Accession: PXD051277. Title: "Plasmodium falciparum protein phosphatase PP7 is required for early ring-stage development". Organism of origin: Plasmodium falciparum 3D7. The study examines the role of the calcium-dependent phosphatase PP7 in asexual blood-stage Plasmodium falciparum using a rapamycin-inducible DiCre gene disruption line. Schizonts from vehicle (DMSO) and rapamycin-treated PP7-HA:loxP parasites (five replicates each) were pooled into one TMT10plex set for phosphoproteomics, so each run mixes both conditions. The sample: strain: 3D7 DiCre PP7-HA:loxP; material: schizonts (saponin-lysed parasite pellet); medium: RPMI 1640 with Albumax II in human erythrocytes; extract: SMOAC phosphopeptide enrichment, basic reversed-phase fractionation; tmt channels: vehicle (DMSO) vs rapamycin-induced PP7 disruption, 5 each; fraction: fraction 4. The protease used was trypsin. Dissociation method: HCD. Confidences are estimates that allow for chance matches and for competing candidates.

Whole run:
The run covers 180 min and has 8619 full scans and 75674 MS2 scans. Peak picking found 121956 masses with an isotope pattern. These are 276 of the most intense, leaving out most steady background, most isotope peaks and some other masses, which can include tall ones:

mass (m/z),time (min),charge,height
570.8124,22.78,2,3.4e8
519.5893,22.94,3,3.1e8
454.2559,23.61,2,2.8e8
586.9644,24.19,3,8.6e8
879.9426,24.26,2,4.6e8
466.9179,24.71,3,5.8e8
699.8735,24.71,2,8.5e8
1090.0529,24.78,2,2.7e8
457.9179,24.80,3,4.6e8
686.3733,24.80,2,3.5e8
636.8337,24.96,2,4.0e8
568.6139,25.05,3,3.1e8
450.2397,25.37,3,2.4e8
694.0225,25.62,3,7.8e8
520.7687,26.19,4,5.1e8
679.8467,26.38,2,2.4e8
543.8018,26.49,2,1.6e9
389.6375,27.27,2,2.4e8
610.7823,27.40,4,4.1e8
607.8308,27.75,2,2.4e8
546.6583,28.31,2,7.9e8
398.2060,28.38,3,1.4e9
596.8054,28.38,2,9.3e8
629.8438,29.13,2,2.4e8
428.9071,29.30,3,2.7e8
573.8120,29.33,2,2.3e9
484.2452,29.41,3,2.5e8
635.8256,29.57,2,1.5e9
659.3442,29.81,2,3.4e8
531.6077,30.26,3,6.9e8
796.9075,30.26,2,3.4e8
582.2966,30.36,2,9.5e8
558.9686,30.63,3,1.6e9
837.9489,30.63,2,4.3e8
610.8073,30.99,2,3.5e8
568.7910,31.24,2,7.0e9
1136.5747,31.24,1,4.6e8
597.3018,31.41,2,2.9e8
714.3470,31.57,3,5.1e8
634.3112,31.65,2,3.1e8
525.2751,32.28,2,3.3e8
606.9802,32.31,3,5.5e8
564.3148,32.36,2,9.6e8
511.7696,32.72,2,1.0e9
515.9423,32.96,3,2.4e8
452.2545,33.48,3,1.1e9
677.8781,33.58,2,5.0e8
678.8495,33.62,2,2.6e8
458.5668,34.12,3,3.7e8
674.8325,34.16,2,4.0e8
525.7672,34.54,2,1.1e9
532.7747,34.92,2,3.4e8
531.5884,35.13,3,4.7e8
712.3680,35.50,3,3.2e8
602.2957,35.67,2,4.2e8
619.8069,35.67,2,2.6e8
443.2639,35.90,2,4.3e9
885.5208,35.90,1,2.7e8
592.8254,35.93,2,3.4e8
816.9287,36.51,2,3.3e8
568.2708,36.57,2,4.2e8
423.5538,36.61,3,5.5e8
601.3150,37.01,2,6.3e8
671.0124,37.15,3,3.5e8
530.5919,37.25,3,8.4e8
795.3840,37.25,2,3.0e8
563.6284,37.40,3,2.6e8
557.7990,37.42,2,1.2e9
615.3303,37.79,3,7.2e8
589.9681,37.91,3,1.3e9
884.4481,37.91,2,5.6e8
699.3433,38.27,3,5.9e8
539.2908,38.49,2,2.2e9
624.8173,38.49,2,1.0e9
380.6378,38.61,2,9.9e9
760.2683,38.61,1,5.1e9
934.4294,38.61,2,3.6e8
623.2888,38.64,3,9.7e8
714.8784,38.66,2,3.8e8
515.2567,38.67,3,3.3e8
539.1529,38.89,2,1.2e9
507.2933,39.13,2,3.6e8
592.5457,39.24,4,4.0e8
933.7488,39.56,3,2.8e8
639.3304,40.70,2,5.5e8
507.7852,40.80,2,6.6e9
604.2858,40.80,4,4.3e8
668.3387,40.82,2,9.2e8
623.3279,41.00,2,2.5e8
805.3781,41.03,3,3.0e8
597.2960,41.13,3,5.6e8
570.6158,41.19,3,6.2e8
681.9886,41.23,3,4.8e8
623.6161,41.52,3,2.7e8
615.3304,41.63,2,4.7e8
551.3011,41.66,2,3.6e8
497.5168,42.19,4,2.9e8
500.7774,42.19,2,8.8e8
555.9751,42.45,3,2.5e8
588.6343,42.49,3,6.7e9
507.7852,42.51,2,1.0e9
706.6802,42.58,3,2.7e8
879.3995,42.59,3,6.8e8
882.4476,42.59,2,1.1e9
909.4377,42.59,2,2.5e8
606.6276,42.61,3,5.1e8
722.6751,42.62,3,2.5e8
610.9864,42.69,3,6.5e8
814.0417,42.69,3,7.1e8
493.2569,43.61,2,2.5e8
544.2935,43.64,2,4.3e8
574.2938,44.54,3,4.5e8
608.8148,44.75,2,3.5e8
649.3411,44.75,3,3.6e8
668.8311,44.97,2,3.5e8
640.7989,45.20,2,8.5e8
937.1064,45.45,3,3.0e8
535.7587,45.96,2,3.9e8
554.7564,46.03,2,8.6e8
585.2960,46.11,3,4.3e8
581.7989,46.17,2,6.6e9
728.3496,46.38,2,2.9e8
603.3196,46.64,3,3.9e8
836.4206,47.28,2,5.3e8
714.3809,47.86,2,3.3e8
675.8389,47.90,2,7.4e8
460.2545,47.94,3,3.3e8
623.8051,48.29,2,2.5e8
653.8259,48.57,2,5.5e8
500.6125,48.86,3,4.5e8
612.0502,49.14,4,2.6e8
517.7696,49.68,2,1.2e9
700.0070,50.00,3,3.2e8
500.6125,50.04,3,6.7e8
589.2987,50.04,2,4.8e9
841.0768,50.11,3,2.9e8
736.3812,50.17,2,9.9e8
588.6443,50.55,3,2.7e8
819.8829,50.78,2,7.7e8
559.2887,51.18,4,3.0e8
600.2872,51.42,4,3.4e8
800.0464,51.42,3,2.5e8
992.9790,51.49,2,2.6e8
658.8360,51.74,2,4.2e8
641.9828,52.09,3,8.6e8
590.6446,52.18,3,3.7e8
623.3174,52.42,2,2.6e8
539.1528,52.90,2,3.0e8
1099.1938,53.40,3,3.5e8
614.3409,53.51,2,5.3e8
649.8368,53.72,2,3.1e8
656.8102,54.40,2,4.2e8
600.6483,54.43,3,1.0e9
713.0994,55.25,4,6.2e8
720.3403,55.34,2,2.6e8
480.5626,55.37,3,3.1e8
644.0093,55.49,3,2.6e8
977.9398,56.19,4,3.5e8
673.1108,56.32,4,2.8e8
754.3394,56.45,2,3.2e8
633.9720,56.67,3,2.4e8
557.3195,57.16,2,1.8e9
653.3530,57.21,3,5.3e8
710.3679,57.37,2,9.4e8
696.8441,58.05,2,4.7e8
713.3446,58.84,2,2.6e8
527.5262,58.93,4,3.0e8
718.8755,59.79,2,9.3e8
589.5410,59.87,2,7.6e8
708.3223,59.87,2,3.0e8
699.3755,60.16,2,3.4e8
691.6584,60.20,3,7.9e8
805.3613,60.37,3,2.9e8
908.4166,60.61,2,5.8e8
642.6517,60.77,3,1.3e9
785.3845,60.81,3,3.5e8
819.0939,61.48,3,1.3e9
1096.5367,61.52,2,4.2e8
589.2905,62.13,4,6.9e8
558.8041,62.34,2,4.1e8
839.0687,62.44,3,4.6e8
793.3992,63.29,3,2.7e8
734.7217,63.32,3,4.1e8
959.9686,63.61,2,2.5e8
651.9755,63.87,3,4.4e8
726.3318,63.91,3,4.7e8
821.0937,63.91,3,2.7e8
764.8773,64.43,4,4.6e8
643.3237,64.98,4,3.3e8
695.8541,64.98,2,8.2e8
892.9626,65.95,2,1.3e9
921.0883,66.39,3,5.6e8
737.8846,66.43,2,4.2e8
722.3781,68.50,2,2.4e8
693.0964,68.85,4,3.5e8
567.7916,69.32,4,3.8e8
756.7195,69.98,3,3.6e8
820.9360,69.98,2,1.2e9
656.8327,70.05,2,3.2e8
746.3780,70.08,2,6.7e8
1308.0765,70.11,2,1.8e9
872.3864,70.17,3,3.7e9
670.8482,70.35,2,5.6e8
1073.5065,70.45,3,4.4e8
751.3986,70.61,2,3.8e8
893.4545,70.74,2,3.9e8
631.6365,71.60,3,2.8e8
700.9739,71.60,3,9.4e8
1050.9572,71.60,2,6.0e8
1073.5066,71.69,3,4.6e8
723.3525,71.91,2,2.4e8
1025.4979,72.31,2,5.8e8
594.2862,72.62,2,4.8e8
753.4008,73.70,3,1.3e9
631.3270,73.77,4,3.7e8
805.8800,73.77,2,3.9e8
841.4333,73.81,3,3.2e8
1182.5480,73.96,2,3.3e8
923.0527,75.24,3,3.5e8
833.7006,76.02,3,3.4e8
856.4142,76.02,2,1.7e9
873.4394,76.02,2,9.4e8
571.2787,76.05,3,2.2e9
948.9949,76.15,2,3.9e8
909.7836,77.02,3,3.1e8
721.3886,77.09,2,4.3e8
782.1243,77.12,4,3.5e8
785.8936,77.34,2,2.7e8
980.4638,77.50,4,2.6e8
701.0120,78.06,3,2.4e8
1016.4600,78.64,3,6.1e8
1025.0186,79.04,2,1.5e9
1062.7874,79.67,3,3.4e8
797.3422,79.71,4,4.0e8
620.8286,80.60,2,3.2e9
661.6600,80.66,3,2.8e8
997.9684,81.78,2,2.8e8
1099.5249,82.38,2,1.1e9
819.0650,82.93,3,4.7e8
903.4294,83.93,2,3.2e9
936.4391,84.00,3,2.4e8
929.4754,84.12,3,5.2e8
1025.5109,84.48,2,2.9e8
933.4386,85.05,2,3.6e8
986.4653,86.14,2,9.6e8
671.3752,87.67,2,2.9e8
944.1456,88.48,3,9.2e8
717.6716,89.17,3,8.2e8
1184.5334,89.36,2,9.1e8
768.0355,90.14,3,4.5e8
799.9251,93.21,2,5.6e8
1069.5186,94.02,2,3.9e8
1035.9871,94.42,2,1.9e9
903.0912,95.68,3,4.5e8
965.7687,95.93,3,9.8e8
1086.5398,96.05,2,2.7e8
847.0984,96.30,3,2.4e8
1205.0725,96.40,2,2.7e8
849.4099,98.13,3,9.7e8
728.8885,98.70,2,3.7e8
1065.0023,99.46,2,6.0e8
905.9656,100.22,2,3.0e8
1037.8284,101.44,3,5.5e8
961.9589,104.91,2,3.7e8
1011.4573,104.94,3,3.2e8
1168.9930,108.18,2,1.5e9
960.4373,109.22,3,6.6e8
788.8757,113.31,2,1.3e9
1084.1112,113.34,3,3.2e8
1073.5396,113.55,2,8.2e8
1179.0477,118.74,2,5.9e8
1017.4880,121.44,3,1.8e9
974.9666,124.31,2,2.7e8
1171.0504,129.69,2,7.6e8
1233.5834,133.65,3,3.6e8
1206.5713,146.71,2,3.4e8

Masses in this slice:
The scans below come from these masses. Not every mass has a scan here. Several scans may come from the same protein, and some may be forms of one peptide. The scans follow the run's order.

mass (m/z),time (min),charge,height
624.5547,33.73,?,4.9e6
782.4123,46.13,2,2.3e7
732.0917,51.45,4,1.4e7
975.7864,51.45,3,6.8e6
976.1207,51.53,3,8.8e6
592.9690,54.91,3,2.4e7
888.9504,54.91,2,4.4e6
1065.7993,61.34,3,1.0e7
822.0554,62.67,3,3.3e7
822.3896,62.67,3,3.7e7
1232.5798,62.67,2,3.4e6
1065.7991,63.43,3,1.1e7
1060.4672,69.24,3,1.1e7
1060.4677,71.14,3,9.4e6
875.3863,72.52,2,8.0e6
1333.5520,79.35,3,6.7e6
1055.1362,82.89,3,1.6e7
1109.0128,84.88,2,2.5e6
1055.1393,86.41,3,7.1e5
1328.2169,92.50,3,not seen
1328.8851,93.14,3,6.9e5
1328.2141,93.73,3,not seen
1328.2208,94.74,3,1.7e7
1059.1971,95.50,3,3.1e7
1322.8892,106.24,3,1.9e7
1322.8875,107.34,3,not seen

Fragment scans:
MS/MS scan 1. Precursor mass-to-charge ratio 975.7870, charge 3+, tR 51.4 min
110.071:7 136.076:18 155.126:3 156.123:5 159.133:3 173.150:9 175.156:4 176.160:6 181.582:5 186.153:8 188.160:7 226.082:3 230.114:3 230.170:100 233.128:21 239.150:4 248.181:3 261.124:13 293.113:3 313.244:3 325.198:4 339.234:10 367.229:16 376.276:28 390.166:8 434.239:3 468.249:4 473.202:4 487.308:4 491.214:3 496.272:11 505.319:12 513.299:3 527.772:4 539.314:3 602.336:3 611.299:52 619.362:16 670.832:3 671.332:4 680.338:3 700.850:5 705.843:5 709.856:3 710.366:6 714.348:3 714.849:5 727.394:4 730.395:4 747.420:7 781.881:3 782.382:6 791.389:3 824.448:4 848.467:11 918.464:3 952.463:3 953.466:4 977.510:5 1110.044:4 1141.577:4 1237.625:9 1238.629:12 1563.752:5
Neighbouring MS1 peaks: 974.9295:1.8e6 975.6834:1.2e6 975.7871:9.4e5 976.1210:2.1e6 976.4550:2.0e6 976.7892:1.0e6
Rank 1: (tmt)-HEDVRS(ph)YQNSYPYETQNEK(tmt)
Estimated probability: 98%
Interpreted peaks: 376.276 y1; 505.319 y2; 619.362 y3; 747.420 y4; 848.467 y5; 977.510 y6; 1237.625 y8; 700.850 y9²⁺; 367.229 b1; 496.272 b2; 611.299 b3; 710.366 b4; 487.308 y2-H2O; 602.336 y3-NH3; 730.395 y4-NH3; 468.249 b6-H3PO4²⁺; 670.832 b9-H3PO4²⁺; 714.348 b10-H3PO4²⁺; 339.234 a1; 230.114 int. TQ; 233.128 int. YP-CO; 261.124 int. YP; 293.113 int. YE; 390.166 int. PYE; 473.202 int. ETQN; 491.214 int. PYET; 110.071 H immonium; 136.076 Y immonium; 230.170 whole tag; 671.332 b9-H3PO4²⁺ isotope; 714.849 b10-H3PO4²⁺ isotope; 1238.629 y8 isotope

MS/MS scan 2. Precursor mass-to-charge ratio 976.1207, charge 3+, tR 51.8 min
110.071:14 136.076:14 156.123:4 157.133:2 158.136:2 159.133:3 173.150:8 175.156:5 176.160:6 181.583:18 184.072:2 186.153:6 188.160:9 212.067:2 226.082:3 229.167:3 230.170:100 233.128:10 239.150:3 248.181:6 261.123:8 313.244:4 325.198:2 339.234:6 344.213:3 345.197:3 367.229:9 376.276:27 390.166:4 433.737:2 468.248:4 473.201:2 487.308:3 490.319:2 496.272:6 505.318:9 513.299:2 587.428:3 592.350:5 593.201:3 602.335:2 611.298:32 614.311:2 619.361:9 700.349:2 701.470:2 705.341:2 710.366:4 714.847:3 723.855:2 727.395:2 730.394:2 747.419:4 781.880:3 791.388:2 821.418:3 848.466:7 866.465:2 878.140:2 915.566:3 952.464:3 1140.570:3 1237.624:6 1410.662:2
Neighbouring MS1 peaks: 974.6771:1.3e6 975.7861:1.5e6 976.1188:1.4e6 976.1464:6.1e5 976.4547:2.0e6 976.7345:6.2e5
Rank 1: (tmt)-HEDVRS(ph)YQNSYPYETQNEK(tmt) with an M+1 precursor
Estimated probability: 65%
Other candidates: (tmt)-HEDVRSYQNS(ph)YPYETQNEK(tmt) with an M+1 precursor (prob. 15%); (tmt)-HEDVRSY(ph)QNSYPYETQNEK(tmt) with an M+1 precursor (prob. 15%); (tmt)-HEDVRSYQNSY(ph)PYETQNEK(tmt) with an M+1 precursor (prob. 5%)
Interpreted peaks, taking the likeliest candidate: 376.276 y1; 505.318 y2; 619.361 y3; 747.419 y4; 848.466 y5; 1140.570 y7; 1237.624 y8; 367.229 b1; 496.272 b2; 611.298 b3; 710.366 b4; 866.465 b5; 433.737 b5²⁺; 487.308 y2-H2O; 602.335 y3-NH3; 730.394 y4-NH3; 468.248 b6-H3PO4²⁺; 339.234 a1; 390.166 int. PYE; 473.201 int. ETQN; 110.071 H immonium; 136.076 Y immonium; 230.170 whole tag

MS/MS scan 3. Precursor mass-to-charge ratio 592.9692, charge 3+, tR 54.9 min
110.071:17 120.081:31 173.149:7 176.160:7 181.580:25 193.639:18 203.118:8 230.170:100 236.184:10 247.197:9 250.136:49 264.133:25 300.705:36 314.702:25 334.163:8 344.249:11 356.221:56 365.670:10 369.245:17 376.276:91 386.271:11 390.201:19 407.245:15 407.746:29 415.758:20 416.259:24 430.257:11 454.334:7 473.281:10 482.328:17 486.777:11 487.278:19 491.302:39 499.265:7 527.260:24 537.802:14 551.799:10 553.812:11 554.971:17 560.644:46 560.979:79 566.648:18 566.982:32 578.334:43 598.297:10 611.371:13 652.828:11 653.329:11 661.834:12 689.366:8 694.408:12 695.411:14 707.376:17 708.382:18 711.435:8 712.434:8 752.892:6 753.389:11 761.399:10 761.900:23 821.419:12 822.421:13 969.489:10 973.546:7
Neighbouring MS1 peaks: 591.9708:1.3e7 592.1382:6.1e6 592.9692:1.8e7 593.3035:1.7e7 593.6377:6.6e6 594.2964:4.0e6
Rank 1: (tmt)-RLET(ph)FNESDK(tmt)
Estimated probability: 99%
Interpreted peaks: 376.276 y1; 491.302 y2; 578.334 y3; 707.376 y4; 821.419 y5; 386.271 b1; 193.639 b1²⁺; 314.702 b3²⁺; 689.366 y4-H2O; 482.328 b2-NH3; 611.371 b3-NH3; 711.435 b4-H3PO4; 356.221 b4-H3PO4²⁺; 486.777 b6-H3PO4²⁺; 120.081 F immonium; 230.170 whole tag

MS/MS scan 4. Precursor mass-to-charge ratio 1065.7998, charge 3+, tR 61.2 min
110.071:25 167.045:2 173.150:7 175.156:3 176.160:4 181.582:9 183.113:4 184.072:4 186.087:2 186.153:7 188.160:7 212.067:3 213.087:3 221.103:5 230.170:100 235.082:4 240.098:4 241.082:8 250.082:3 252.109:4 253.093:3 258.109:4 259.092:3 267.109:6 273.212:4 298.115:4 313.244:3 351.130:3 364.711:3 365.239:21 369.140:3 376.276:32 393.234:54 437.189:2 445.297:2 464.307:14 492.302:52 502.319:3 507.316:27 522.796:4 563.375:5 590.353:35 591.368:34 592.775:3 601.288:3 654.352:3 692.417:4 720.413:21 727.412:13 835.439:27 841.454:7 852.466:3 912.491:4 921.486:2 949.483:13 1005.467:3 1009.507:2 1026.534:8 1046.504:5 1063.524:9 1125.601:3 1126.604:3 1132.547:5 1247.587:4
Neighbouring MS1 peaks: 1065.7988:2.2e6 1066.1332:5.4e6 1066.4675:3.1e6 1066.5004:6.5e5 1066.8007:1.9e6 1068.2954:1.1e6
Rank 1: (tmt)-YVVEDNNS(ph)NM(ox)EEEQVNANHM(ox)MK(tmt)
Estimated probability: 98%
Interpreted peaks: 376.276 y1; 507.316 y2; 654.352 y3; 393.234 b1; 492.302 b2; 591.368 b3; 720.413 b4; 835.439 b5; 949.483 b6; 1063.524 b7; 590.353 y3-CH4SO; 727.412 y4-CH4SO; 841.454 y5-CH4SO; 912.491 y6-CH4SO; 1026.534 y7-CH4SO; 1125.601 y8-CH4SO; 1046.504 b7-NH3; 1132.547 b8-H3PO4; 365.239 a1; 464.307 a2; 563.375 a3; 692.417 a4; 921.486 a6; 186.087 int. NA; 240.098 int. EQ-H2O; 241.082 int. EE-H2O; 252.109 int. NH; 258.109 int. EQ; 259.092 int. EE; 437.189 int. NANH; 110.071 H immonium; 230.170 whole tag; 1126.604 y8-CH4SO isotope

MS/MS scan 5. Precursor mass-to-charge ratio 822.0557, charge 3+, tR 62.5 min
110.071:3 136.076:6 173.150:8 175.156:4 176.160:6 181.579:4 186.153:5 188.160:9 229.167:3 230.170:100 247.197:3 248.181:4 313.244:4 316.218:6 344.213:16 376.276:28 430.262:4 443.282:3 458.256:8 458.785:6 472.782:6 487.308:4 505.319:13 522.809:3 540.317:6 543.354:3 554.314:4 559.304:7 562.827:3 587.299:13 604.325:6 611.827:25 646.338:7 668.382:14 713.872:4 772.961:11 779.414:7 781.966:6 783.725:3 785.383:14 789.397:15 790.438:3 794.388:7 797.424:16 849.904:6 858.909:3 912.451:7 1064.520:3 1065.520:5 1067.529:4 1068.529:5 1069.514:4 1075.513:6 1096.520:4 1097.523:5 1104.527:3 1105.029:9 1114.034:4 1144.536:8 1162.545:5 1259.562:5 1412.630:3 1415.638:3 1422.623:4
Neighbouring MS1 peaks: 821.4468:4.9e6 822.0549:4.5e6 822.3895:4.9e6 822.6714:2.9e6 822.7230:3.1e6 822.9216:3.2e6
Rank 1: (tmt)-NNEK(tmt)YDS(ph)YDEYEK(tmt)
Estimated probability: 99%
Interpreted peaks: 376.276 y1; 505.319 y2; 668.382 y3; 797.424 y4; 912.451 y5; 1075.513 y6; 344.213 b1; 458.256 b2; 587.299 b3; 472.782 b4²⁺; 554.314 b5²⁺; 611.827 b6²⁺; 487.308 y2-H2O; 779.414 y4-H2O; 1144.536 y7-H3PO4; 1259.562 y8-H3PO4; 1422.623 y9-H3PO4; 646.338 b7-H3PO4²⁺; 785.383 b9-H3PO4²⁺; 849.904 b10-H3PO4²⁺; 316.218 a1; 430.262 a2; 559.304 a3; 789.397 precursor-H3PO4³⁺; 136.076 Y immonium; 230.170 whole tag

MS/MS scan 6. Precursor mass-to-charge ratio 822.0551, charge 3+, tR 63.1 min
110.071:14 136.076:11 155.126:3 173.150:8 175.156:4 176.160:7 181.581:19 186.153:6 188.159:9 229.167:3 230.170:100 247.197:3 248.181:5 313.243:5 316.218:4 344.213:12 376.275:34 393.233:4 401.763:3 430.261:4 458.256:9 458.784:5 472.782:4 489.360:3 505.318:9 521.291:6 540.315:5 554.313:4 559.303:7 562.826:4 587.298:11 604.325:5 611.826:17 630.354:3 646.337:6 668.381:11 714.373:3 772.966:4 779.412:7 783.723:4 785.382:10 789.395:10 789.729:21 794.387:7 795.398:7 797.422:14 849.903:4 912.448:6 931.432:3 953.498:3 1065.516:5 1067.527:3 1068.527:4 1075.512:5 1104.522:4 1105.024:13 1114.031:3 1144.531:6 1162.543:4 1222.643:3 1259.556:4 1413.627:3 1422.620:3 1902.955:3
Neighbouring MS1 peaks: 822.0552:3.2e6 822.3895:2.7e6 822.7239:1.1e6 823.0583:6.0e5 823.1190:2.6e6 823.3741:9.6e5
The same precursor as scan 5. The peaks in common include that scan's b5²⁺, b6²⁺, y1, y2, y3, y4, y5 and y6.
Rank 1: (tmt)-NNEK(tmt)YDS(ph)YDEYEK(tmt)
Estimated probability: 99%
Interpreted peaks: 376.275 y1; 505.318 y2; 668.381 y3; 797.422 y4; 912.448 y5; 1075.512 y6; 344.213 b1; 458.256 b2; 587.298 b3; 472.782 b4²⁺; 554.313 b5²⁺; 1222.643 b6; 611.826 b6²⁺; 779.412 y4-H2O; 1144.531 y7-H3PO4; 1259.556 y8-H3PO4; 1422.620 y9-H3PO4; 646.337 b7-H3PO4²⁺; 785.382 b9-H3PO4²⁺; 849.903 b10-H3PO4²⁺; 931.432 b11-H3PO4²⁺; 316.218 a1; 430.261 a2; 559.303 a3; 789.395 precursor-H3PO4³⁺; 136.076 Y immonium; 230.170 whole tag; 789.729 precursor-H3PO4³⁺ isotope

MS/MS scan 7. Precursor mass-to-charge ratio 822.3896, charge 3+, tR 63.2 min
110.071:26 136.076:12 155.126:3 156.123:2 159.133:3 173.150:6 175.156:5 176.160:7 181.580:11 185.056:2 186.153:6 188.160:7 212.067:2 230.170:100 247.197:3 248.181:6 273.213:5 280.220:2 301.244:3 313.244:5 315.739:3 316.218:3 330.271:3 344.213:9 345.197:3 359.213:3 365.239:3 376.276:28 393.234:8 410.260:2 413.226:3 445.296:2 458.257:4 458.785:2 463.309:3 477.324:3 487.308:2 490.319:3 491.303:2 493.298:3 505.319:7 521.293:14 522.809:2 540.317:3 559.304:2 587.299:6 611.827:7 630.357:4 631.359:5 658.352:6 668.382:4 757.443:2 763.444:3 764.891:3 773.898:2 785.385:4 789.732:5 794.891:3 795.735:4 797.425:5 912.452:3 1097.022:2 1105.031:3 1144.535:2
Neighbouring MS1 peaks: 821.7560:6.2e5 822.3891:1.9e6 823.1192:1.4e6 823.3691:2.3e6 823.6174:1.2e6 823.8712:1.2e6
Rank 1: (tmt)-NNEK(tmt)YDS(ph)YDEYEK(tmt) with an M+1 precursor
Estimated probability: 95%
Interpreted peaks: 376.276 y1; 505.319 y2; 668.382 y3; 797.425 y4; 912.452 y5; 344.213 b1; 458.257 b2; 587.299 b3; 611.827 b6²⁺; 487.308 y2-H2O; 1144.535 y7-H3PO4; 785.385 b9-H3PO4²⁺; 316.218 a1; 559.304 a3; 136.076 Y immonium; 230.170 whole tag

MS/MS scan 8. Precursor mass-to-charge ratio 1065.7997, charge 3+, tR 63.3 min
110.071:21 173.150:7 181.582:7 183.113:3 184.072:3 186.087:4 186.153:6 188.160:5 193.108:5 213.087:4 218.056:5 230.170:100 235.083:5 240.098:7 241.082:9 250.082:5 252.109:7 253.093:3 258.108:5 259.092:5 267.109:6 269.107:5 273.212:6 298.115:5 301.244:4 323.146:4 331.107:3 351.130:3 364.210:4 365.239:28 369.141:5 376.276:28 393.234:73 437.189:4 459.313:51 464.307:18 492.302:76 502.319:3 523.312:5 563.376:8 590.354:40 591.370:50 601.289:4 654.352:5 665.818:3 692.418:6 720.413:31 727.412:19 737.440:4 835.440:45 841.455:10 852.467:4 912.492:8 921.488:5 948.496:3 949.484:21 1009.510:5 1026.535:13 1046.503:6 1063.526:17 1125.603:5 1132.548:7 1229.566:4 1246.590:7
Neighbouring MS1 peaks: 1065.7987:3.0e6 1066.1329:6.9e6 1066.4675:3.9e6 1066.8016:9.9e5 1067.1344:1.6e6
The same precursor as scan 4, but 2 min later. A modification may sit on another residue here, which would move the fragments between the two sites. The peaks in common include scan 4's b2, b3, b4, b5, b6, b7, y1 and y3.
Rank 1: (tmt)-YVVEDNNS(ph)NM(ox)EEEQVNANHMM(ox)K(tmt)
Estimated probability: 85%
Other candidates: (tmt)-YVVEDNNS(ph)NMEEEQVNANHM(ox)M(ox)K(tmt) (prob. 10%)
Interpreted peaks, taking the likeliest candidate: 376.276 y1; 523.312 y2; 654.352 y3; 393.234 b1; 492.302 b2; 591.370 b3; 720.413 b4; 835.440 b5; 949.484 b6; 1063.526 b7; 459.313 y2-CH4SO; 590.354 y3-CH4SO; 727.412 y4-CH4SO; 841.455 y5-CH4SO; 912.492 y6-CH4SO; 1026.535 y7-CH4SO; 1125.603 y8-CH4SO; 1046.503 b7-NH3; 1132.548 b8-H3PO4; 1246.590 b9-H3PO4; 365.239 a1; 464.307 a2; 563.376 a3; 692.418 a4; 921.488 a6; 186.087 int. NA; 240.098 int. EQ-H2O; 241.082 int. EE-H2O; 252.109 int. NH; 258.108 int. EQ; 259.092 int. EE; 269.107 int. HM; 323.146 int. ANH; 437.189 int. NANH; 110.071 H immonium; 230.170 whole tag

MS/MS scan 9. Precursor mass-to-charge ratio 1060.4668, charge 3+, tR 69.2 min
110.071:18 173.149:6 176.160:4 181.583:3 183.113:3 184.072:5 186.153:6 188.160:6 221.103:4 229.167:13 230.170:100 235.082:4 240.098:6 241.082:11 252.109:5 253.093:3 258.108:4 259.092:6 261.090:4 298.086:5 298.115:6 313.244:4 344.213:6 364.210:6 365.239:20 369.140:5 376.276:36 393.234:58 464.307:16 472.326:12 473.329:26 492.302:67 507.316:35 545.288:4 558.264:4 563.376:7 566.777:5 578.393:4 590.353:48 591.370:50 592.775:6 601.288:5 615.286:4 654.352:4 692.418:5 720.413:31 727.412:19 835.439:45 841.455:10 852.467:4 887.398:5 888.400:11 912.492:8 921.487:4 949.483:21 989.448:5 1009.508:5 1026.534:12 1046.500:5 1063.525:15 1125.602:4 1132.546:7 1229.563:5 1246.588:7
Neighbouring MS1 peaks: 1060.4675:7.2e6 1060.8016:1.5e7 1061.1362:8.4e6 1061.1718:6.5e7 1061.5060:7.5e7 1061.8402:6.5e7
Compared with scan 8, this peptide measures about 16.00 Da lighter. Shared peaks include scan 8's b2, b3, b4, b5, b6, b7, y1 and y3. Shifted by that mass: that scan's y2 to 507.316.
Rank 1: (tmt)-YVVEDNNS(ph)NMEEEQVNANHM(ox)MK(tmt)
Estimated probability: 98%
Interpreted peaks: 376.276 y1; 507.316 y2; 654.352 y3; 393.234 b1; 492.302 b2; 591.370 b3; 720.413 b4; 835.439 b5; 949.483 b6; 1063.525 b7; 590.353 y3-CH4SO; 727.412 y4-CH4SO; 841.455 y5-CH4SO; 912.492 y6-CH4SO; 1026.534 y7-CH4SO; 1125.602 y8-CH4SO; 1046.500 b7-NH3; 1132.546 b8-H3PO4; 1246.588 b9-H3PO4; 365.239 a1; 464.307 a2; 563.376 a3; 692.418 a4; 921.487 a6; 240.098 int. EQ-H2O; 241.082 int. EE-H2O; 252.109 int. NH; 258.108 int. EQ; 259.092 int. EE; 261.090 int. ME; 110.071 H immonium; 230.170 whole tag

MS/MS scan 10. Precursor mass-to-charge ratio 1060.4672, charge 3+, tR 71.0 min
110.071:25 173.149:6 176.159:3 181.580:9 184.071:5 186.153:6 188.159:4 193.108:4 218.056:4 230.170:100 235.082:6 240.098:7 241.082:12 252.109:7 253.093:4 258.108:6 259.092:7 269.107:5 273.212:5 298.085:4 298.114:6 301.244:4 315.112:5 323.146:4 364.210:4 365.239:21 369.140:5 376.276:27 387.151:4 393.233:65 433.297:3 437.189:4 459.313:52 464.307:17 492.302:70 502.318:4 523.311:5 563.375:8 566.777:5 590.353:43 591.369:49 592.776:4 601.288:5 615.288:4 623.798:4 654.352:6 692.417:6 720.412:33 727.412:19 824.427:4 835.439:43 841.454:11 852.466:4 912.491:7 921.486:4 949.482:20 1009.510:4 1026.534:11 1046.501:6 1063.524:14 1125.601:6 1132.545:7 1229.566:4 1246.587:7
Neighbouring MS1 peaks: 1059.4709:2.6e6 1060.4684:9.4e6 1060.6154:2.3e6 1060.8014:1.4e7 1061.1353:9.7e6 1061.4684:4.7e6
The same precursor as scan 9, but 2 min later. A modification may sit on another residue here, which would move the fragments between the two sites. Recurring here: scan 9's b2, b3, b4, b5, b6, b7, y1 and y3.
Rank 1: (tmt)-YVVEDNNS(ph)NMEEEQVNANHMM(ox)K(tmt)
Estimated probability: 95%
Interpreted peaks: 376.276 y1; 523.311 y2; 654.352 y3; 393.233 b1; 492.302 b2; 591.369 b3; 720.412 b4; 835.439 b5; 949.482 b6; 1063.524 b7; 459.313 y2-CH4SO; 590.353 y3-CH4SO; 727.412 y4-CH4SO; 841.454 y5-CH4SO; 912.491 y6-CH4SO; 1026.534 y7-CH4SO; 1125.601 y8-CH4SO; 1046.501 b7-NH3; 1132.545 b8-H3PO4; 1246.587 b9-H3PO4; 365.239 a1; 464.307 a2; 563.375 a3; 692.417 a4; 921.486 a6; 240.098 int. EQ-H2O; 241.082 int. EE-H2O; 252.109 int. NH; 258.108 int. EQ; 259.092 int. EE; 269.107 int. HM; 323.146 int. ANH; 369.140 int. EEQ-H2O; 387.151 int. EEQ; 437.189 int. NANH; 110.071 H immonium; 230.170 whole tag

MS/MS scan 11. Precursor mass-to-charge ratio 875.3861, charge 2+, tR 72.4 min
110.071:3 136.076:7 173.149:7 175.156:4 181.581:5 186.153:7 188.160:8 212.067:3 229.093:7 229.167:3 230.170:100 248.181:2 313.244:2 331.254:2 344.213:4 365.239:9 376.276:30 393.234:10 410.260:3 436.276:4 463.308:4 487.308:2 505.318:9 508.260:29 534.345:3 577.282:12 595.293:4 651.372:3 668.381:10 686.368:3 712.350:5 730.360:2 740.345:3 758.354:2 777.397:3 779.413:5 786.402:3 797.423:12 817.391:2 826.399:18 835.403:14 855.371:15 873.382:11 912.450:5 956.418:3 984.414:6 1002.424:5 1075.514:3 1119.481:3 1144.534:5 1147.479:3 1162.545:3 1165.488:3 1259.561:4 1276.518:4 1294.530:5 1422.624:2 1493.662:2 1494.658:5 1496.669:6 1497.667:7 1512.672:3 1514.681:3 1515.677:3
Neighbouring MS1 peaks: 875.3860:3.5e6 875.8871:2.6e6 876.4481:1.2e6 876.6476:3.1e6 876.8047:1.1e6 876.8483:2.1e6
Against scan 6, this peptide measures about 714.39 Da lighter. The peaks in common include that scan's y1, y2, y3, y4, y5 and y6. Shifted by that mass: that scan's b6 to 508.260 (b2 here).
Rank 1: (tmt)-YDS(ph)YDEYEK(tmt)
Estimated probability: 99%
Interpreted peaks: 376.276 y1; 505.318 y2; 668.381 y3; 797.423 y4; 912.450 y5; 1075.514 y6; 393.234 b1; 508.260 b2; 487.308 y2-H2O; 779.413 y4-H2O; 1144.534 y7-H3PO4; 1259.561 y8-H3PO4; 577.282 b3-H3PO4; 740.345 b4-H3PO4; 855.371 b5-H3PO4; 984.414 b6-H3PO4; 1147.479 b7-H3PO4; 1276.518 b8-H3PO4; 365.239 a1; 826.399 precursor-H3PO4²⁺; 136.076 Y immonium; 230.170 whole tag

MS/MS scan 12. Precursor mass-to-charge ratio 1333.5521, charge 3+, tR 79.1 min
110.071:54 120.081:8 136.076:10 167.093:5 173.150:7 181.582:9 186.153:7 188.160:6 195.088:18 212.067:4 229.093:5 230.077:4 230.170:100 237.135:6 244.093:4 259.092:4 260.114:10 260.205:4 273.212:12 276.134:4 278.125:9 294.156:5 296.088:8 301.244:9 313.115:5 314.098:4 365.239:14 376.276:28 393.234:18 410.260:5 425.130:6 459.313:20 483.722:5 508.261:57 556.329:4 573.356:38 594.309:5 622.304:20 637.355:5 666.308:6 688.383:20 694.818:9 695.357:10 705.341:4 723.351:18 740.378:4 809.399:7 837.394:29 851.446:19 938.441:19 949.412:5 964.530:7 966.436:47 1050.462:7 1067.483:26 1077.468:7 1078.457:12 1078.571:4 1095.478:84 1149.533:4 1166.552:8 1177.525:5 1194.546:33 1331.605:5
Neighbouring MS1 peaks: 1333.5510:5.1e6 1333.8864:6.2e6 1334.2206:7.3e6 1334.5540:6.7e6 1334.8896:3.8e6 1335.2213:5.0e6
Rank 1: (tmt)-YDNTNEEVHGM(ox)FQSDEEYDNNNLY(ph)DNM(ox)K(tmt)
Estimated probability: 65%
Other candidates: (tmt)-YDNTNEEVHGM(ox)FQSDEEY(ph)DNNNLYDNM(ox)K(tmt) (prob. 25%); none of these (prob. 10%)
Interpreted peaks, taking the likeliest candidate: 376.276 y1; 637.355 y3; 393.234 b1; 508.261 b2; 622.304 b3; 723.351 b4; 837.394 b5; 966.436 b6; 1095.478 b7; 1194.546 b8; 1331.605 b9; 666.308 b9²⁺; 694.818 b10²⁺; 949.412 b14²⁺; 459.313 y2-CH4SO; 573.356 y3-CH4SO; 688.383 y4-CH4SO; 705.341 b4-H2O; 1077.468 b7-H2O; 1078.457 b7-NH3; 1177.525 b8-NH3; 365.239 a1; 594.309 a3; 695.357 a4; 809.399 a5; 938.441 a6; 1067.483 a7; 1166.552 a8; 167.093 int. HG-CO; 195.088 int. HG; 229.093 int. NN; 230.077 int. DN; 237.135 int. VH; 244.093 int. NE; 259.092 int. EE; 276.134 int. FQ; 294.156 int. VHG; 110.071 H immonium; 120.081 F immonium; 136.076 Y immonium; 230.170 whole tag

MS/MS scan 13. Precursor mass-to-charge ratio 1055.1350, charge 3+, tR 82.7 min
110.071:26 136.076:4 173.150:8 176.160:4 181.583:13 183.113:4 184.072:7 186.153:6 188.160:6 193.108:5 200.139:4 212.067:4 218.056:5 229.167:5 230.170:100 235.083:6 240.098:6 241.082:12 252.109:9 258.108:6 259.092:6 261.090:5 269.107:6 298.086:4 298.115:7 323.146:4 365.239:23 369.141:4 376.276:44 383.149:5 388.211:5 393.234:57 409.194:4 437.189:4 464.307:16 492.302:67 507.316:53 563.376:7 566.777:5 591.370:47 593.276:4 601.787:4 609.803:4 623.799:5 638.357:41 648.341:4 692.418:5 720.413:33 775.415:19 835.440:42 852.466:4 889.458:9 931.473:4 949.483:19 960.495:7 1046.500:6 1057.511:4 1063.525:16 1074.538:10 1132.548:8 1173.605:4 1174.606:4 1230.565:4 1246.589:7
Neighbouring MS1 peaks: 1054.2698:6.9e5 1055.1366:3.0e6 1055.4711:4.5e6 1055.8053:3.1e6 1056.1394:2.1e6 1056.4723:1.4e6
Against scan 9, this peptide measures about 16.00 Da lighter. Recurring here: that scan's b2, b3, b4, b5, b6, b7, y1 and y2. Moved by the same mass: that scan's y3 to 638.357.
Rank 1: (tmt)-YVVEDNNS(ph)NMEEEQVNANHMMK(tmt)
Estimated probability: 99%
Interpreted peaks: 376.276 y1; 507.316 y2; 638.357 y3; 775.415 y4; 388.211 y4²⁺; 889.458 y5; 960.495 y6; 1074.538 y7; 1173.605 y8; 393.234 b1; 492.302 b2; 591.370 b3; 720.413 b4; 835.440 b5; 949.483 b6; 1063.525 b7; 1057.511 y7-NH3; 931.473 b6-H2O; 1046.500 b7-NH3; 1132.548 b8-H3PO4; 1246.589 b9-H3PO4; 365.239 a1; 464.307 a2; 563.376 a3; 692.418 a4; 240.098 int. EQ-H2O; 241.082 int. EE-H2O; 252.109 int. NH; 258.108 int. EQ; 259.092 int. EE; 261.090 int. ME; 269.107 int. HM; 323.146 int. ANH; 383.149 int. NHM; 437.189 int. NANH; 110.071 H immonium; 136.076 Y immonium; 230.170 whole tag; 1174.606 y8 isotope

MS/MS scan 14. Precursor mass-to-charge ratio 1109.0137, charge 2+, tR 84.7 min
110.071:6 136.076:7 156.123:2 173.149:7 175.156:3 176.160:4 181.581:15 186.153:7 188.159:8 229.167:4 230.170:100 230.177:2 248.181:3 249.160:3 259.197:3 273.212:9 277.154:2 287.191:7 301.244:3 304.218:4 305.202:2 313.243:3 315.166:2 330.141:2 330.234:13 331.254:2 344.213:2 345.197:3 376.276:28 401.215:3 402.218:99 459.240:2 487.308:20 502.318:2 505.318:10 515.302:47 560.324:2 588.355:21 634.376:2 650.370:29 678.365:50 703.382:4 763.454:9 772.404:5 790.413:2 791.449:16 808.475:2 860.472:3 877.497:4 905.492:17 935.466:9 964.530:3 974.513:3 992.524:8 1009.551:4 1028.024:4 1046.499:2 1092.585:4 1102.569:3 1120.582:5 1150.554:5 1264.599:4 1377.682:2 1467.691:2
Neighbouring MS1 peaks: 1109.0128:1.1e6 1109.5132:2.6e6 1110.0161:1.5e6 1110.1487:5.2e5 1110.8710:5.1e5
Rank 1: (tmt)-GDLYLNSQYS(ph)DM(ox)EK(tmt)
Estimated probability: 95%
Interpreted peaks: 376.276 y1; 505.318 y2; 287.191 b1; 402.218 b2; 515.302 b3; 678.365 b4; 791.449 b5; 905.492 b6; 992.524 b7; 1120.582 b8; 588.355 y3-CH4SO; 703.382 y4-CH4SO; 974.513 b7-H2O; 1102.569 b8-H2O; 1467.691 b11-H3PO4; 259.197 a1; 487.308 a3; 650.370 a4; 763.454 a5; 877.497 a6; 964.530 a7; 1092.585 a8; 249.160 int. LY-CO; 277.154 int. LY; 315.166 int. LNS; 330.141 int. NSQ; 136.076 Y immonium; 230.170 whole tag

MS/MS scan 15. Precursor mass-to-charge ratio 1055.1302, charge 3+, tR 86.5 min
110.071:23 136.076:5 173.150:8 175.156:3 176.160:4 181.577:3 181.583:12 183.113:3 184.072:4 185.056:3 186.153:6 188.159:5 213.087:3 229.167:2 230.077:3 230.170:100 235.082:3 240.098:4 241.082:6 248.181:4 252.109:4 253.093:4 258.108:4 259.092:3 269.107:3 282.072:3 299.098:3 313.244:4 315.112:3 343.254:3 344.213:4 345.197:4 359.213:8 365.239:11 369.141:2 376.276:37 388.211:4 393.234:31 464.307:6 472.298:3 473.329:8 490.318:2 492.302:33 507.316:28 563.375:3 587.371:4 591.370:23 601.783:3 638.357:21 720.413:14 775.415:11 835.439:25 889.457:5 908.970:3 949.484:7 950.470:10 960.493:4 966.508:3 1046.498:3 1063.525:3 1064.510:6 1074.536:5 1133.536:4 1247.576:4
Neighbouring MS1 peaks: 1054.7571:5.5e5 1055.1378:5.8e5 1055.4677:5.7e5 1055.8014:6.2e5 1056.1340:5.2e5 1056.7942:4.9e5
Same precursor as scan 13, but 4 min later. Shared peaks include scan 13's y1, y2, y3, y4, y4²⁺, y5, y6 and y7.
Rank 1: (tmt)-YVVEDNNS(ph)NMEEEQVNANHMMK(tmt)
Estimated probability: 90%
Interpreted peaks: 376.276 y1; 507.316 y2; 638.357 y3; 775.415 y4; 388.211 y4²⁺; 889.457 y5; 960.493 y6; 1074.536 y7; 393.234 b1; 492.302 b2; 591.370 b3; 720.413 b4; 835.439 b5; 949.484 b6; 1063.525 b7; 1046.498 b7-NH3; 365.239 a1; 464.307 a2; 563.375 a3; 230.077 int. DN; 240.098 int. EQ-H2O; 241.082 int. EE-H2O; 252.109 int. NH; 258.108 int. EQ; 259.092 int. EE; 269.107 int. HM; 110.071 H immonium; 136.076 Y immonium; 230.170 whole tag

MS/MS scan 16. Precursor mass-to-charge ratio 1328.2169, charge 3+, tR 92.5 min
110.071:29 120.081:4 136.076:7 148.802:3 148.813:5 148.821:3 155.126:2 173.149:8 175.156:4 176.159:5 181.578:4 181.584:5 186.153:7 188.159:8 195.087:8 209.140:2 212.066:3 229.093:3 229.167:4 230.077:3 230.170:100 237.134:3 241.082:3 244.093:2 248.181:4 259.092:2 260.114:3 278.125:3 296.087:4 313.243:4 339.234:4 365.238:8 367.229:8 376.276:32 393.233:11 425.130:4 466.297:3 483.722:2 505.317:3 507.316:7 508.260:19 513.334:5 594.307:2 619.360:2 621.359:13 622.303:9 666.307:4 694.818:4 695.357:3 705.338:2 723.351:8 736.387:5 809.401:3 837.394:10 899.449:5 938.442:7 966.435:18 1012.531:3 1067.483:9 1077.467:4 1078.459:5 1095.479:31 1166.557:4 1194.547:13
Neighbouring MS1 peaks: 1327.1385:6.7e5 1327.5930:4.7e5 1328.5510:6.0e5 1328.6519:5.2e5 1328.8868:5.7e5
Rank 1: (tmt)-YDNTNEEVHGM(ox)FQSDEEY(ph)DNNNLYDNMK(tmt)
Estimated probability: 55%
Other candidates: (tmt)-YDNTNEEVHGM(ox)FQS(ph)DEEYDNNNLYDNMK(tmt) (prob. 40%)
Interpreted peaks, taking the likeliest candidate: 376.276 y1; 507.316 y2; 621.359 y3; 736.387 y4; 899.449 y5; 1012.531 y6; 393.233 b1; 508.260 b2; 622.303 b3; 723.351 b4; 837.394 b5; 966.435 b6; 1095.479 b7; 1194.547 b8; 666.307 b9²⁺; 694.818 b10²⁺; 705.338 b4-H2O; 1077.467 b7-H2O; 1078.459 b7-NH3; 365.238 a1; 594.307 a3; 695.357 a4; 809.401 a5; 938.442 a6; 1067.483 a7; 1166.557 a8; 195.087 int. HG; 209.140 int. VH-CO; 229.093 int. NN; 230.077 int. DN; 237.134 int. VH; 241.082 int. EE-H2O; 244.093 int. NE; 259.092 int. EE; 110.071 H immonium; 120.081 F immonium; 136.076 Y immonium; 230.170 whole tag

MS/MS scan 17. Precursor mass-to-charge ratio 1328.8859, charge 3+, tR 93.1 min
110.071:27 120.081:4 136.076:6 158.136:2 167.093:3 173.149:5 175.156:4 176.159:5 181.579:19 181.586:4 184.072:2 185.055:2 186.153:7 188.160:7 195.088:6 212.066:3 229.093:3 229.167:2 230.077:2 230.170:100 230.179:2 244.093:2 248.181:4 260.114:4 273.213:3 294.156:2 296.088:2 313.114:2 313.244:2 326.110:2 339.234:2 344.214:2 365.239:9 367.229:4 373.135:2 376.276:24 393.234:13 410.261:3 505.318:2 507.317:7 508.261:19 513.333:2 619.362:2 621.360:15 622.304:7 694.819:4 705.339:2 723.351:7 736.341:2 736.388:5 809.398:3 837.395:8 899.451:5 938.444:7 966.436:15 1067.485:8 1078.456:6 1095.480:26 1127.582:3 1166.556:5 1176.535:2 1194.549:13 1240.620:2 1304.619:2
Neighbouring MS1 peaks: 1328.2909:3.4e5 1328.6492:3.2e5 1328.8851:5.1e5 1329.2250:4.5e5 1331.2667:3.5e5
Rank 1: (tmt)-YDNTNEEVHGM(ox)FQSDEEY(ph)DNNNLYDNMK(tmt) with an M+2 precursor
Estimated probability: 50%
Other candidates: (tmt)-YDNTNEEVHGM(ox)FQS(ph)DEEYDNNNLYDNMK(tmt) with an M+2 precursor (prob. 35%); (tmt)-YDNTNEEVHGM(ox)FQS(ph)DEEYDN(deam)NNLYDNMK(tmt) with an M+1 precursor (prob. 5%)
Interpreted peaks, taking the likeliest candidate: 376.276 y1; 507.317 y2; 621.360 y3; 736.388 y4; 899.451 y5; 1240.620 y8; 393.234 b1; 508.261 b2; 622.304 b3; 723.351 b4; 837.395 b5; 966.436 b6; 1095.480 b7; 1194.549 b8; 694.819 b10²⁺; 705.339 b4-H2O; 1078.456 b7-NH3; 1176.535 b8-H2O; 365.239 a1; 809.398 a5; 938.444 a6; 1067.485 a7; 1166.556 a8; 167.093 int. HG-CO; 195.088 int. HG; 229.093 int. NN; 230.077 int. DN; 244.093 int. NE; 294.156 int. VHG; 373.135 int. NEE; 110.071 H immonium; 120.081 F immonium; 136.076 Y immonium; 230.170 whole tag

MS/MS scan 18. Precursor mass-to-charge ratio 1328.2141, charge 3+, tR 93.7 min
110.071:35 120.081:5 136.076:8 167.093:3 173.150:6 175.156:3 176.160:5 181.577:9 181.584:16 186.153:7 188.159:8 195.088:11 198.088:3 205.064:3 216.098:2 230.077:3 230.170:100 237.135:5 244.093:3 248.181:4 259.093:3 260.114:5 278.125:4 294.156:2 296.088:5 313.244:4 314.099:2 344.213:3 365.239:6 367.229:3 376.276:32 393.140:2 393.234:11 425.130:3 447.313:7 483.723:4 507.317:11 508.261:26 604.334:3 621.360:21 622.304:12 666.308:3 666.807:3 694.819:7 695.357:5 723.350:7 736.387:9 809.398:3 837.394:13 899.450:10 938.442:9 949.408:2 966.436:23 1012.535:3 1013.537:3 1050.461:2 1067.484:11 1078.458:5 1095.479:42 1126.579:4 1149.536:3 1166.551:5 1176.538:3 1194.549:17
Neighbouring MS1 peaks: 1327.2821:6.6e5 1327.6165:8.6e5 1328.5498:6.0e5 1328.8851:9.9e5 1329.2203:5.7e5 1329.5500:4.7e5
Rank 1: (tmt)-YDNTNEEVHGM(ox)FQSDEEY(ph)DNNNLYDNMK(tmt)
Estimated probability: 65%
Other candidates: (tmt)-YDNTNEEVHGM(ox)FQS(ph)DEEYDNNNLYDNMK(tmt) (prob. 35%)
Interpreted peaks, taking the likeliest candidate: 376.276 y1; 507.317 y2; 621.360 y3; 736.387 y4; 899.450 y5; 1012.535 y6; 1126.579 y7; 393.234 b1; 508.261 b2; 622.304 b3; 723.350 b4; 837.394 b5; 966.436 b6; 1095.479 b7; 1194.549 b8; 666.308 b9²⁺; 694.819 b10²⁺; 949.408 b14²⁺; 604.334 y3-NH3; 1078.458 b7-NH3; 1176.538 b8-H2O; 365.239 a1; 695.357 a4; 809.398 a5; 938.442 a6; 1067.484 a7; 1166.551 a8; 167.093 int. HG-CO; 195.088 int. HG; 198.088 int. NT-H2O; 205.064 int. GM(ox); 216.098 int. NT; 230.077 int. DN; 237.135 int. VH; 244.093 int. NE; 259.093 int. EE; 294.156 int. VHG; 393.140 int. YDN; 110.071 H immonium; 120.081 F immonium; 136.076 Y immonium; 230.170 whole tag; 666.807 b9²⁺ isotope; 1013.537 y6 isotope

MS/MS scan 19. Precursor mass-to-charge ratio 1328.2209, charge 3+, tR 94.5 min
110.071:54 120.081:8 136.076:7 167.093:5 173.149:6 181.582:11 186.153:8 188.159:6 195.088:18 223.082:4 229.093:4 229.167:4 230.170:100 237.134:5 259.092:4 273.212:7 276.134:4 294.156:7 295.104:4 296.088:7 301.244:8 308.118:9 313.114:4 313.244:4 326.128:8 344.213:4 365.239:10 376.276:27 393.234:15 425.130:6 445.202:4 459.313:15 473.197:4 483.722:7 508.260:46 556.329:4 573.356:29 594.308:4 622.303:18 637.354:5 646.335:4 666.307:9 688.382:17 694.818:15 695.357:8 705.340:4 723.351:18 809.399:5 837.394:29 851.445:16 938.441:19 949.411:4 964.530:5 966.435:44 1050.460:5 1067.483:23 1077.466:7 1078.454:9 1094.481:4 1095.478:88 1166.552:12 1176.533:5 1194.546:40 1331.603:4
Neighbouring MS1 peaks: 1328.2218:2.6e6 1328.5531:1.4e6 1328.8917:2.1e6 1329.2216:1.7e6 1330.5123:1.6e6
Rank 1: (tmt)-YDNTNEEVHGMFQSDEEYDNNNLY(ph)DNM(ox)K(tmt)
Estimated probability: 60%
Other candidates: (tmt)-YDNTNEEVHGMFQSDEEY(ph)DNNNLYDNM(ox)K(tmt) (prob. 20%); (tmt)-YDNTNEEVHGMFQS(ph)DEEYDNNNLYDNM(ox)K(tmt) (prob. 10%)
Interpreted peaks, taking the likeliest candidate: 376.276 y1; 637.354 y3; 393.234 b1; 508.260 b2; 622.303 b3; 723.351 b4; 837.394 b5; 966.435 b6; 1095.478 b7; 1194.546 b8; 1331.603 b9; 666.307 b9²⁺; 694.818 b10²⁺; 459.313 y2-CH4SO; 573.356 y3-CH4SO; 688.382 y4-CH4SO; 705.340 b4-H2O; 949.411 b6-NH3; 1077.466 b7-H2O; 1078.454 b7-NH3; 1176.533 b8-H2O; 365.239 a1; 594.308 a3; 695.357 a4; 809.399 a5; 938.441 a6; 1067.483 a7; 1166.552 a8; 167.093 int. HG-CO; 195.088 int. HG; 229.093 int. NN; 237.134 int. VH; 259.092 int. EE; 276.134 int. FQ; 294.156 int. VHG; 326.128 int. HGM; 473.197 int. HGMF; 110.071 H immonium; 120.081 F immonium; 136.076 Y immonium; 230.170 whole tag

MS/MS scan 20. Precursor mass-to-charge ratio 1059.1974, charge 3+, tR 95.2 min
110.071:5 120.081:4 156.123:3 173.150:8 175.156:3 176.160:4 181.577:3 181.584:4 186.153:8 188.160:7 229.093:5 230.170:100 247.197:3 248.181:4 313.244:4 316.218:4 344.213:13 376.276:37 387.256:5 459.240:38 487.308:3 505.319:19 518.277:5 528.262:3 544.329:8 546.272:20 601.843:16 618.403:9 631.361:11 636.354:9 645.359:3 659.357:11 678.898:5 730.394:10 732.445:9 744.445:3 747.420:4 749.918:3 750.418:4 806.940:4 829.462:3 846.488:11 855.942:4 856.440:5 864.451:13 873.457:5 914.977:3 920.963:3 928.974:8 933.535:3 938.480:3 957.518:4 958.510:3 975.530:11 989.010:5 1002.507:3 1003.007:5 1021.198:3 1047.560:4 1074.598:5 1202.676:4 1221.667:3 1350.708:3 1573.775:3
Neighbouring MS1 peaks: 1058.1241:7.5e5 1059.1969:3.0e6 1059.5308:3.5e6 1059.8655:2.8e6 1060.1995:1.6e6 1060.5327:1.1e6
Rank 1: (tmt)-NDSIAK(tmt)DS(ph)LNNDEFVENNLEK(tmt)
Estimated probability: 99%
Interpreted peaks: 376.276 y1; 505.319 y2; 618.403 y3; 732.445 y4; 846.488 y5; 975.530 y6; 1074.598 y7; 1221.667 y8; 1350.708 y9; 344.213 b1; 459.240 b2; 546.272 b3; 659.357 b4; 730.394 b5; 544.329 b6²⁺; 1202.676 b7; 601.843 b7²⁺; 487.308 y2-H2O; 829.462 y5-NH3; 957.518 y6-H2O; 958.510 y6-NH3; 528.262 b3-H2O; 636.354 b8-H3PO4²⁺; 749.918 b10-H3PO4²⁺; 806.940 b11-H3PO4²⁺; 864.451 b12-H3PO4²⁺; 928.974 b13-H3PO4²⁺; 1002.507 b14-H3PO4²⁺; 316.218 a1; 518.277 a3; 631.361 a4; 229.093 int. NN; 120.081 F immonium; 230.170 whole tag; 750.418 b10-H3PO4²⁺ isotope; 1003.007 b14-H3PO4²⁺ isotope

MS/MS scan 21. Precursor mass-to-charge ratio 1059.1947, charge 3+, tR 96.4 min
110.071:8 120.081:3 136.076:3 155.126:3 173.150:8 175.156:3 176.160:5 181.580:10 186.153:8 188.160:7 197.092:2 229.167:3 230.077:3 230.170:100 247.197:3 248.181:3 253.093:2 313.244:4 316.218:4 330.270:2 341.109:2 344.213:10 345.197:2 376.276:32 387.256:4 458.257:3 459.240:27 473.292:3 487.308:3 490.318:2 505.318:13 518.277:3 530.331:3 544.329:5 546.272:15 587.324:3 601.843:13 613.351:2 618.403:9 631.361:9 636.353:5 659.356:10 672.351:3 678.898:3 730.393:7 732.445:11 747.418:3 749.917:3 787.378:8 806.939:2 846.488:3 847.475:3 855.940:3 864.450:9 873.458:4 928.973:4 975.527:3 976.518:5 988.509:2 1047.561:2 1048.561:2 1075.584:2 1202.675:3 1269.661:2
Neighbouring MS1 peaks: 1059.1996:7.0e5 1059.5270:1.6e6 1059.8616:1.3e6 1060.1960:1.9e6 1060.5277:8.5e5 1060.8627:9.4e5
Same precursor as scan 20. Recurring here: that scan's b7, b7²⁺, y1, y2, y3, y4, y5 and y6.
Rank 1: (tmt)-NDSIAK(tmt)DS(ph)LNNDEFVENNLEK(tmt)
Estimated probability: 99%
Interpreted peaks: 376.276 y1; 505.318 y2; 618.403 y3; 732.445 y4; 846.488 y5; 975.527 y6; 344.213 b1; 459.240 b2; 546.272 b3; 659.356 b4; 730.393 b5; 544.329 b6²⁺; 1202.675 b7; 601.843 b7²⁺; 487.308 y2-H2O; 636.353 b8-H3PO4²⁺; 749.917 b10-H3PO4²⁺; 806.939 b11-H3PO4²⁺; 864.450 b12-H3PO4²⁺; 928.973 b13-H3PO4²⁺; 316.218 a1; 518.277 a3; 631.361 a4; 230.077 int. ND; 473.292 int. K(tmt)D; 120.081 F immonium; 230.170 whole tag

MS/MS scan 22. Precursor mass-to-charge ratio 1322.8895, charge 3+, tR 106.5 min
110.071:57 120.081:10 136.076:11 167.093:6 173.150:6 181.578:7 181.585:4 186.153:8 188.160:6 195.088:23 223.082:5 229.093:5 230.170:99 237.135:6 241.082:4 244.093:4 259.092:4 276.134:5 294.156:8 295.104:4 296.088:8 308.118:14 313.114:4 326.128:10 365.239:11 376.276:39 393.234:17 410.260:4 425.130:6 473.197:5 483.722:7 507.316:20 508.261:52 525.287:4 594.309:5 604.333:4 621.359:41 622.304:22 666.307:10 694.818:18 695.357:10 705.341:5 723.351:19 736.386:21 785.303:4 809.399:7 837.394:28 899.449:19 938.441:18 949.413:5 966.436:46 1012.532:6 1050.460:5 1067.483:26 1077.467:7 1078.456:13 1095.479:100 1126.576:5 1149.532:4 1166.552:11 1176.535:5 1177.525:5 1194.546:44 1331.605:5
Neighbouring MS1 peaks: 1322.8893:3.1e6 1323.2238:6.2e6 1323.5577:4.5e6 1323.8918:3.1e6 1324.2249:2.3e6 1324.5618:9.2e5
Rank 1: (tmt)-YDNTNEEVHGMFQS(ph)DEEYDNNNLYDNMK(tmt)
Estimated probability: 55%
Other candidates: (tmt)-YDNTNEEVHGMFQSDEEY(ph)DNNNLYDNMK(tmt) (prob. 40%)
Interpreted peaks, taking the likeliest candidate: 376.276 y1; 507.316 y2; 621.359 y3; 736.386 y4; 899.449 y5; 1012.532 y6; 1126.576 y7; 393.234 b1; 508.261 b2; 622.304 b3; 723.351 b4; 837.394 b5; 966.436 b6; 1095.479 b7; 1194.546 b8; 1331.605 b9; 666.307 b9²⁺; 694.818 b10²⁺; 604.333 y3-NH3; 705.341 b4-H2O; 949.413 b6-NH3; 1077.467 b7-H2O; 1078.456 b7-NH3; 1176.535 b8-H2O; 1177.525 b8-NH3; 365.239 a1; 594.309 a3; 695.357 a4; 809.399 a5; 938.441 a6; 1067.483 a7; 1166.552 a8; 167.093 int. HG-CO; 195.088 int. HG; 229.093 int. NN; 237.135 int. VH; 241.082 int. EE-H2O; 244.093 int. NE; 259.092 int. EE; 276.134 int. FQ; 294.156 int. VHG; 326.128 int. HGM; 473.197 int. HGMF; 110.071 H immonium; 120.081 F immonium; 136.076 Y immonium; 230.170 whole tag

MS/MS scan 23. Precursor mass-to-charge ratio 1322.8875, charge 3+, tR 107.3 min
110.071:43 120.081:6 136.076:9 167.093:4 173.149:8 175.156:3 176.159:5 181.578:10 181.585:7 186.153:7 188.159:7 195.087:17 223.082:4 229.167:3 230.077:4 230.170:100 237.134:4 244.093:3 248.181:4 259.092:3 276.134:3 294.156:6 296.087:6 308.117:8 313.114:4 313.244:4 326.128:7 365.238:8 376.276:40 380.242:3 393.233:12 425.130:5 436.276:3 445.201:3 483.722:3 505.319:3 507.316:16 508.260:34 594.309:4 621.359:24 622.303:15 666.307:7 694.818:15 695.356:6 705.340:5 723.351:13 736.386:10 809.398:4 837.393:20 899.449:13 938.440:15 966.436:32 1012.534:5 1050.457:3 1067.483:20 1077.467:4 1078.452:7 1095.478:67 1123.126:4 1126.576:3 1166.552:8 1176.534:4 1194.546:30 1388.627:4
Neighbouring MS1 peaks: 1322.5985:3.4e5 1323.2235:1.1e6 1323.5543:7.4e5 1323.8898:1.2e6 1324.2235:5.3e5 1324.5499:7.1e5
Rank 1: (tmt)-YDNTNEEVHGMFQSDEEY(ph)DNNNLYDNMK(tmt)
Estimated probability: 60%
Other candidates: (tmt)-YDNTNEEVHGMFQS(ph)DEEYDNNNLYDNMK(tmt) (prob. 40%)
Interpreted peaks, taking the likeliest candidate: 376.276 y1; 507.316 y2; 621.359 y3; 736.386 y4; 899.449 y5; 1012.534 y6; 1126.576 y7; 393.233 b1; 508.260 b2; 622.303 b3; 723.351 b4; 837.393 b5; 966.436 b6; 1095.478 b7; 1194.546 b8; 666.307 b9²⁺; 1388.627 b10; 694.818 b10²⁺; 705.340 b4-H2O; 1077.467 b7-H2O; 1078.452 b7-NH3; 1176.534 b8-H2O; 365.238 a1; 594.309 a3; 695.356 a4; 809.398 a5; 938.440 a6; 1067.483 a7; 1166.552 a8; 167.093 int. HG-CO; 195.087 int. HG; 230.077 int. DN; 237.134 int. VH; 244.093 int. NE; 259.092 int. EE; 276.134 int. FQ; 294.156 int. VHG; 326.128 int. HGM; 110.071 H immonium; 120.081 F immonium; 136.076 Y immonium; 230.170 whole tag

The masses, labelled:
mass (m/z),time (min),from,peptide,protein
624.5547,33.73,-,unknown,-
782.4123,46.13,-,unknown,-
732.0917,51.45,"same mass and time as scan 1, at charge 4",(tmt)-HEDVRS(ph)YQNSYPYETQNEK(tmt),Uncharacterized protein (A0A143ZXE1)
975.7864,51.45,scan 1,(tmt)-HEDVRS(ph)YQNSYPYETQNEK(tmt),Uncharacterized protein (A0A143ZXE1)
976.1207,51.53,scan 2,(tmt)-HEDVRS(ph)YQNSYPYETQNEK(tmt) with an M+1 precursor (site uncertain),Uncharacterized protein (A0A143ZXE1)
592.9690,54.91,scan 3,(tmt)-RLET(ph)FNESDK(tmt),Uncharacterized protein (A0A143ZXE1)
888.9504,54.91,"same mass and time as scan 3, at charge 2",(tmt)-RLET(ph)FNESDK(tmt),Uncharacterized protein (A0A143ZXE1)
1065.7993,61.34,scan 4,(tmt)-YVVEDNNS(ph)NM(ox)EEEQVNANHM(ox)MK(tmt),Uncharacterized protein (A0A143ZXE1)
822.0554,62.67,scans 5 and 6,(tmt)-NNEK(tmt)YDS(ph)YDEYEK(tmt),Uncharacterized protein (A0A143ZXE1)
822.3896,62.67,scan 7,(tmt)-NNEK(tmt)YDS(ph)YDEYEK(tmt) with an M+1 precursor,Uncharacterized protein (A0A143ZXE1)
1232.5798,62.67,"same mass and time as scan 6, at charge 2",(tmt)-NNEK(tmt)YDS(ph)YDEYEK(tmt),Uncharacterized protein (A0A143ZXE1)
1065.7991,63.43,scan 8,(tmt)-YVVEDNNS(ph)NM(ox)EEEQVNANHMM(ox)K(tmt) (site uncertain),Uncharacterized protein (A0A143ZXE1)
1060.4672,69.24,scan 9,(tmt)-YVVEDNNS(ph)NMEEEQVNANHM(ox)MK(tmt),Uncharacterized protein (A0A143ZXE1)
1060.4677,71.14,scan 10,(tmt)-YVVEDNNS(ph)NMEEEQVNANHMM(ox)K(tmt),Uncharacterized protein (A0A143ZXE1)
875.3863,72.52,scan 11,(tmt)-YDS(ph)YDEYEK(tmt),Uncharacterized protein (A0A143ZXE1)
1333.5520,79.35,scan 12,(tmt)-YDNTNEEVHGM(ox)FQSDEEYDNNNLY(ph)DNM(ox)K(tmt) (site uncertain),Uncharacterized protein (A0A143ZXE1)
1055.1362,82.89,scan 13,(tmt)-YVVEDNNS(ph)NMEEEQVNANHMMK(tmt),Uncharacterized protein (A0A143ZXE1)
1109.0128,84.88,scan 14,(tmt)-GDLYLNSQYS(ph)DM(ox)EK(tmt),Uncharacterized protein (A0A143ZXE1)
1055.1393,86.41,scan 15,(tmt)-YVVEDNNS(ph)NMEEEQVNANHMMK(tmt),Uncharacterized protein (A0A143ZXE1)
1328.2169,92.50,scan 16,(tmt)-YDNTNEEVHGM(ox)FQSDEEY(ph)DNNNLYDNMK(tmt) (site uncertain),Uncharacterized protein (A0A143ZXE1)
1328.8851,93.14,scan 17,(tmt)-YDNTNEEVHGM(ox)FQSDEEY(ph)DNNNLYDNMK(tmt) with an M+2 precursor (modification uncertain),Uncharacterized protein (A0A143ZXE1)
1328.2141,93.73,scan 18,(tmt)-YDNTNEEVHGM(ox)FQSDEEY(ph)DNNNLYDNMK(tmt) (site uncertain),Uncharacterized protein (A0A143ZXE1)
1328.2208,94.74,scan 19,(tmt)-YDNTNEEVHGMFQSDEEYDNNNLY(ph)DNM(ox)K(tmt) (site uncertain),Uncharacterized protein (A0A143ZXE1)
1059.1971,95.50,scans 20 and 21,(tmt)-NDSIAK(tmt)DS(ph)LNNDEFVENNLEK(tmt),Uncharacterized protein (A0A143ZXE1)
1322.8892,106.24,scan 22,(tmt)-YDNTNEEVHGMFQS(ph)DEEYDNNNLYDNMK(tmt) (site uncertain),Uncharacterized protein (A0A143ZXE1)
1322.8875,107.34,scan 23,(tmt)-YDNTNEEVHGMFQSDEEY(ph)DNNNLYDNMK(tmt) (site uncertain),Uncharacterized protein (A0A143ZXE1)

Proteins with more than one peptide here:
- Scans 1, 2, 3, 4, 5, 6, 7, 8, 9, 10, 11, 12, 13, 14, 15, 16, 17, 18, 19, 20, 21, 22 and 23: 8 peptides of Uncharacterized protein (PF3D7_0529400.1, A0A143ZXE1). These scans cover residues 141-150, 238-250, 354-374, 417-438, 777-804 and 888-920 of its 1582 residues.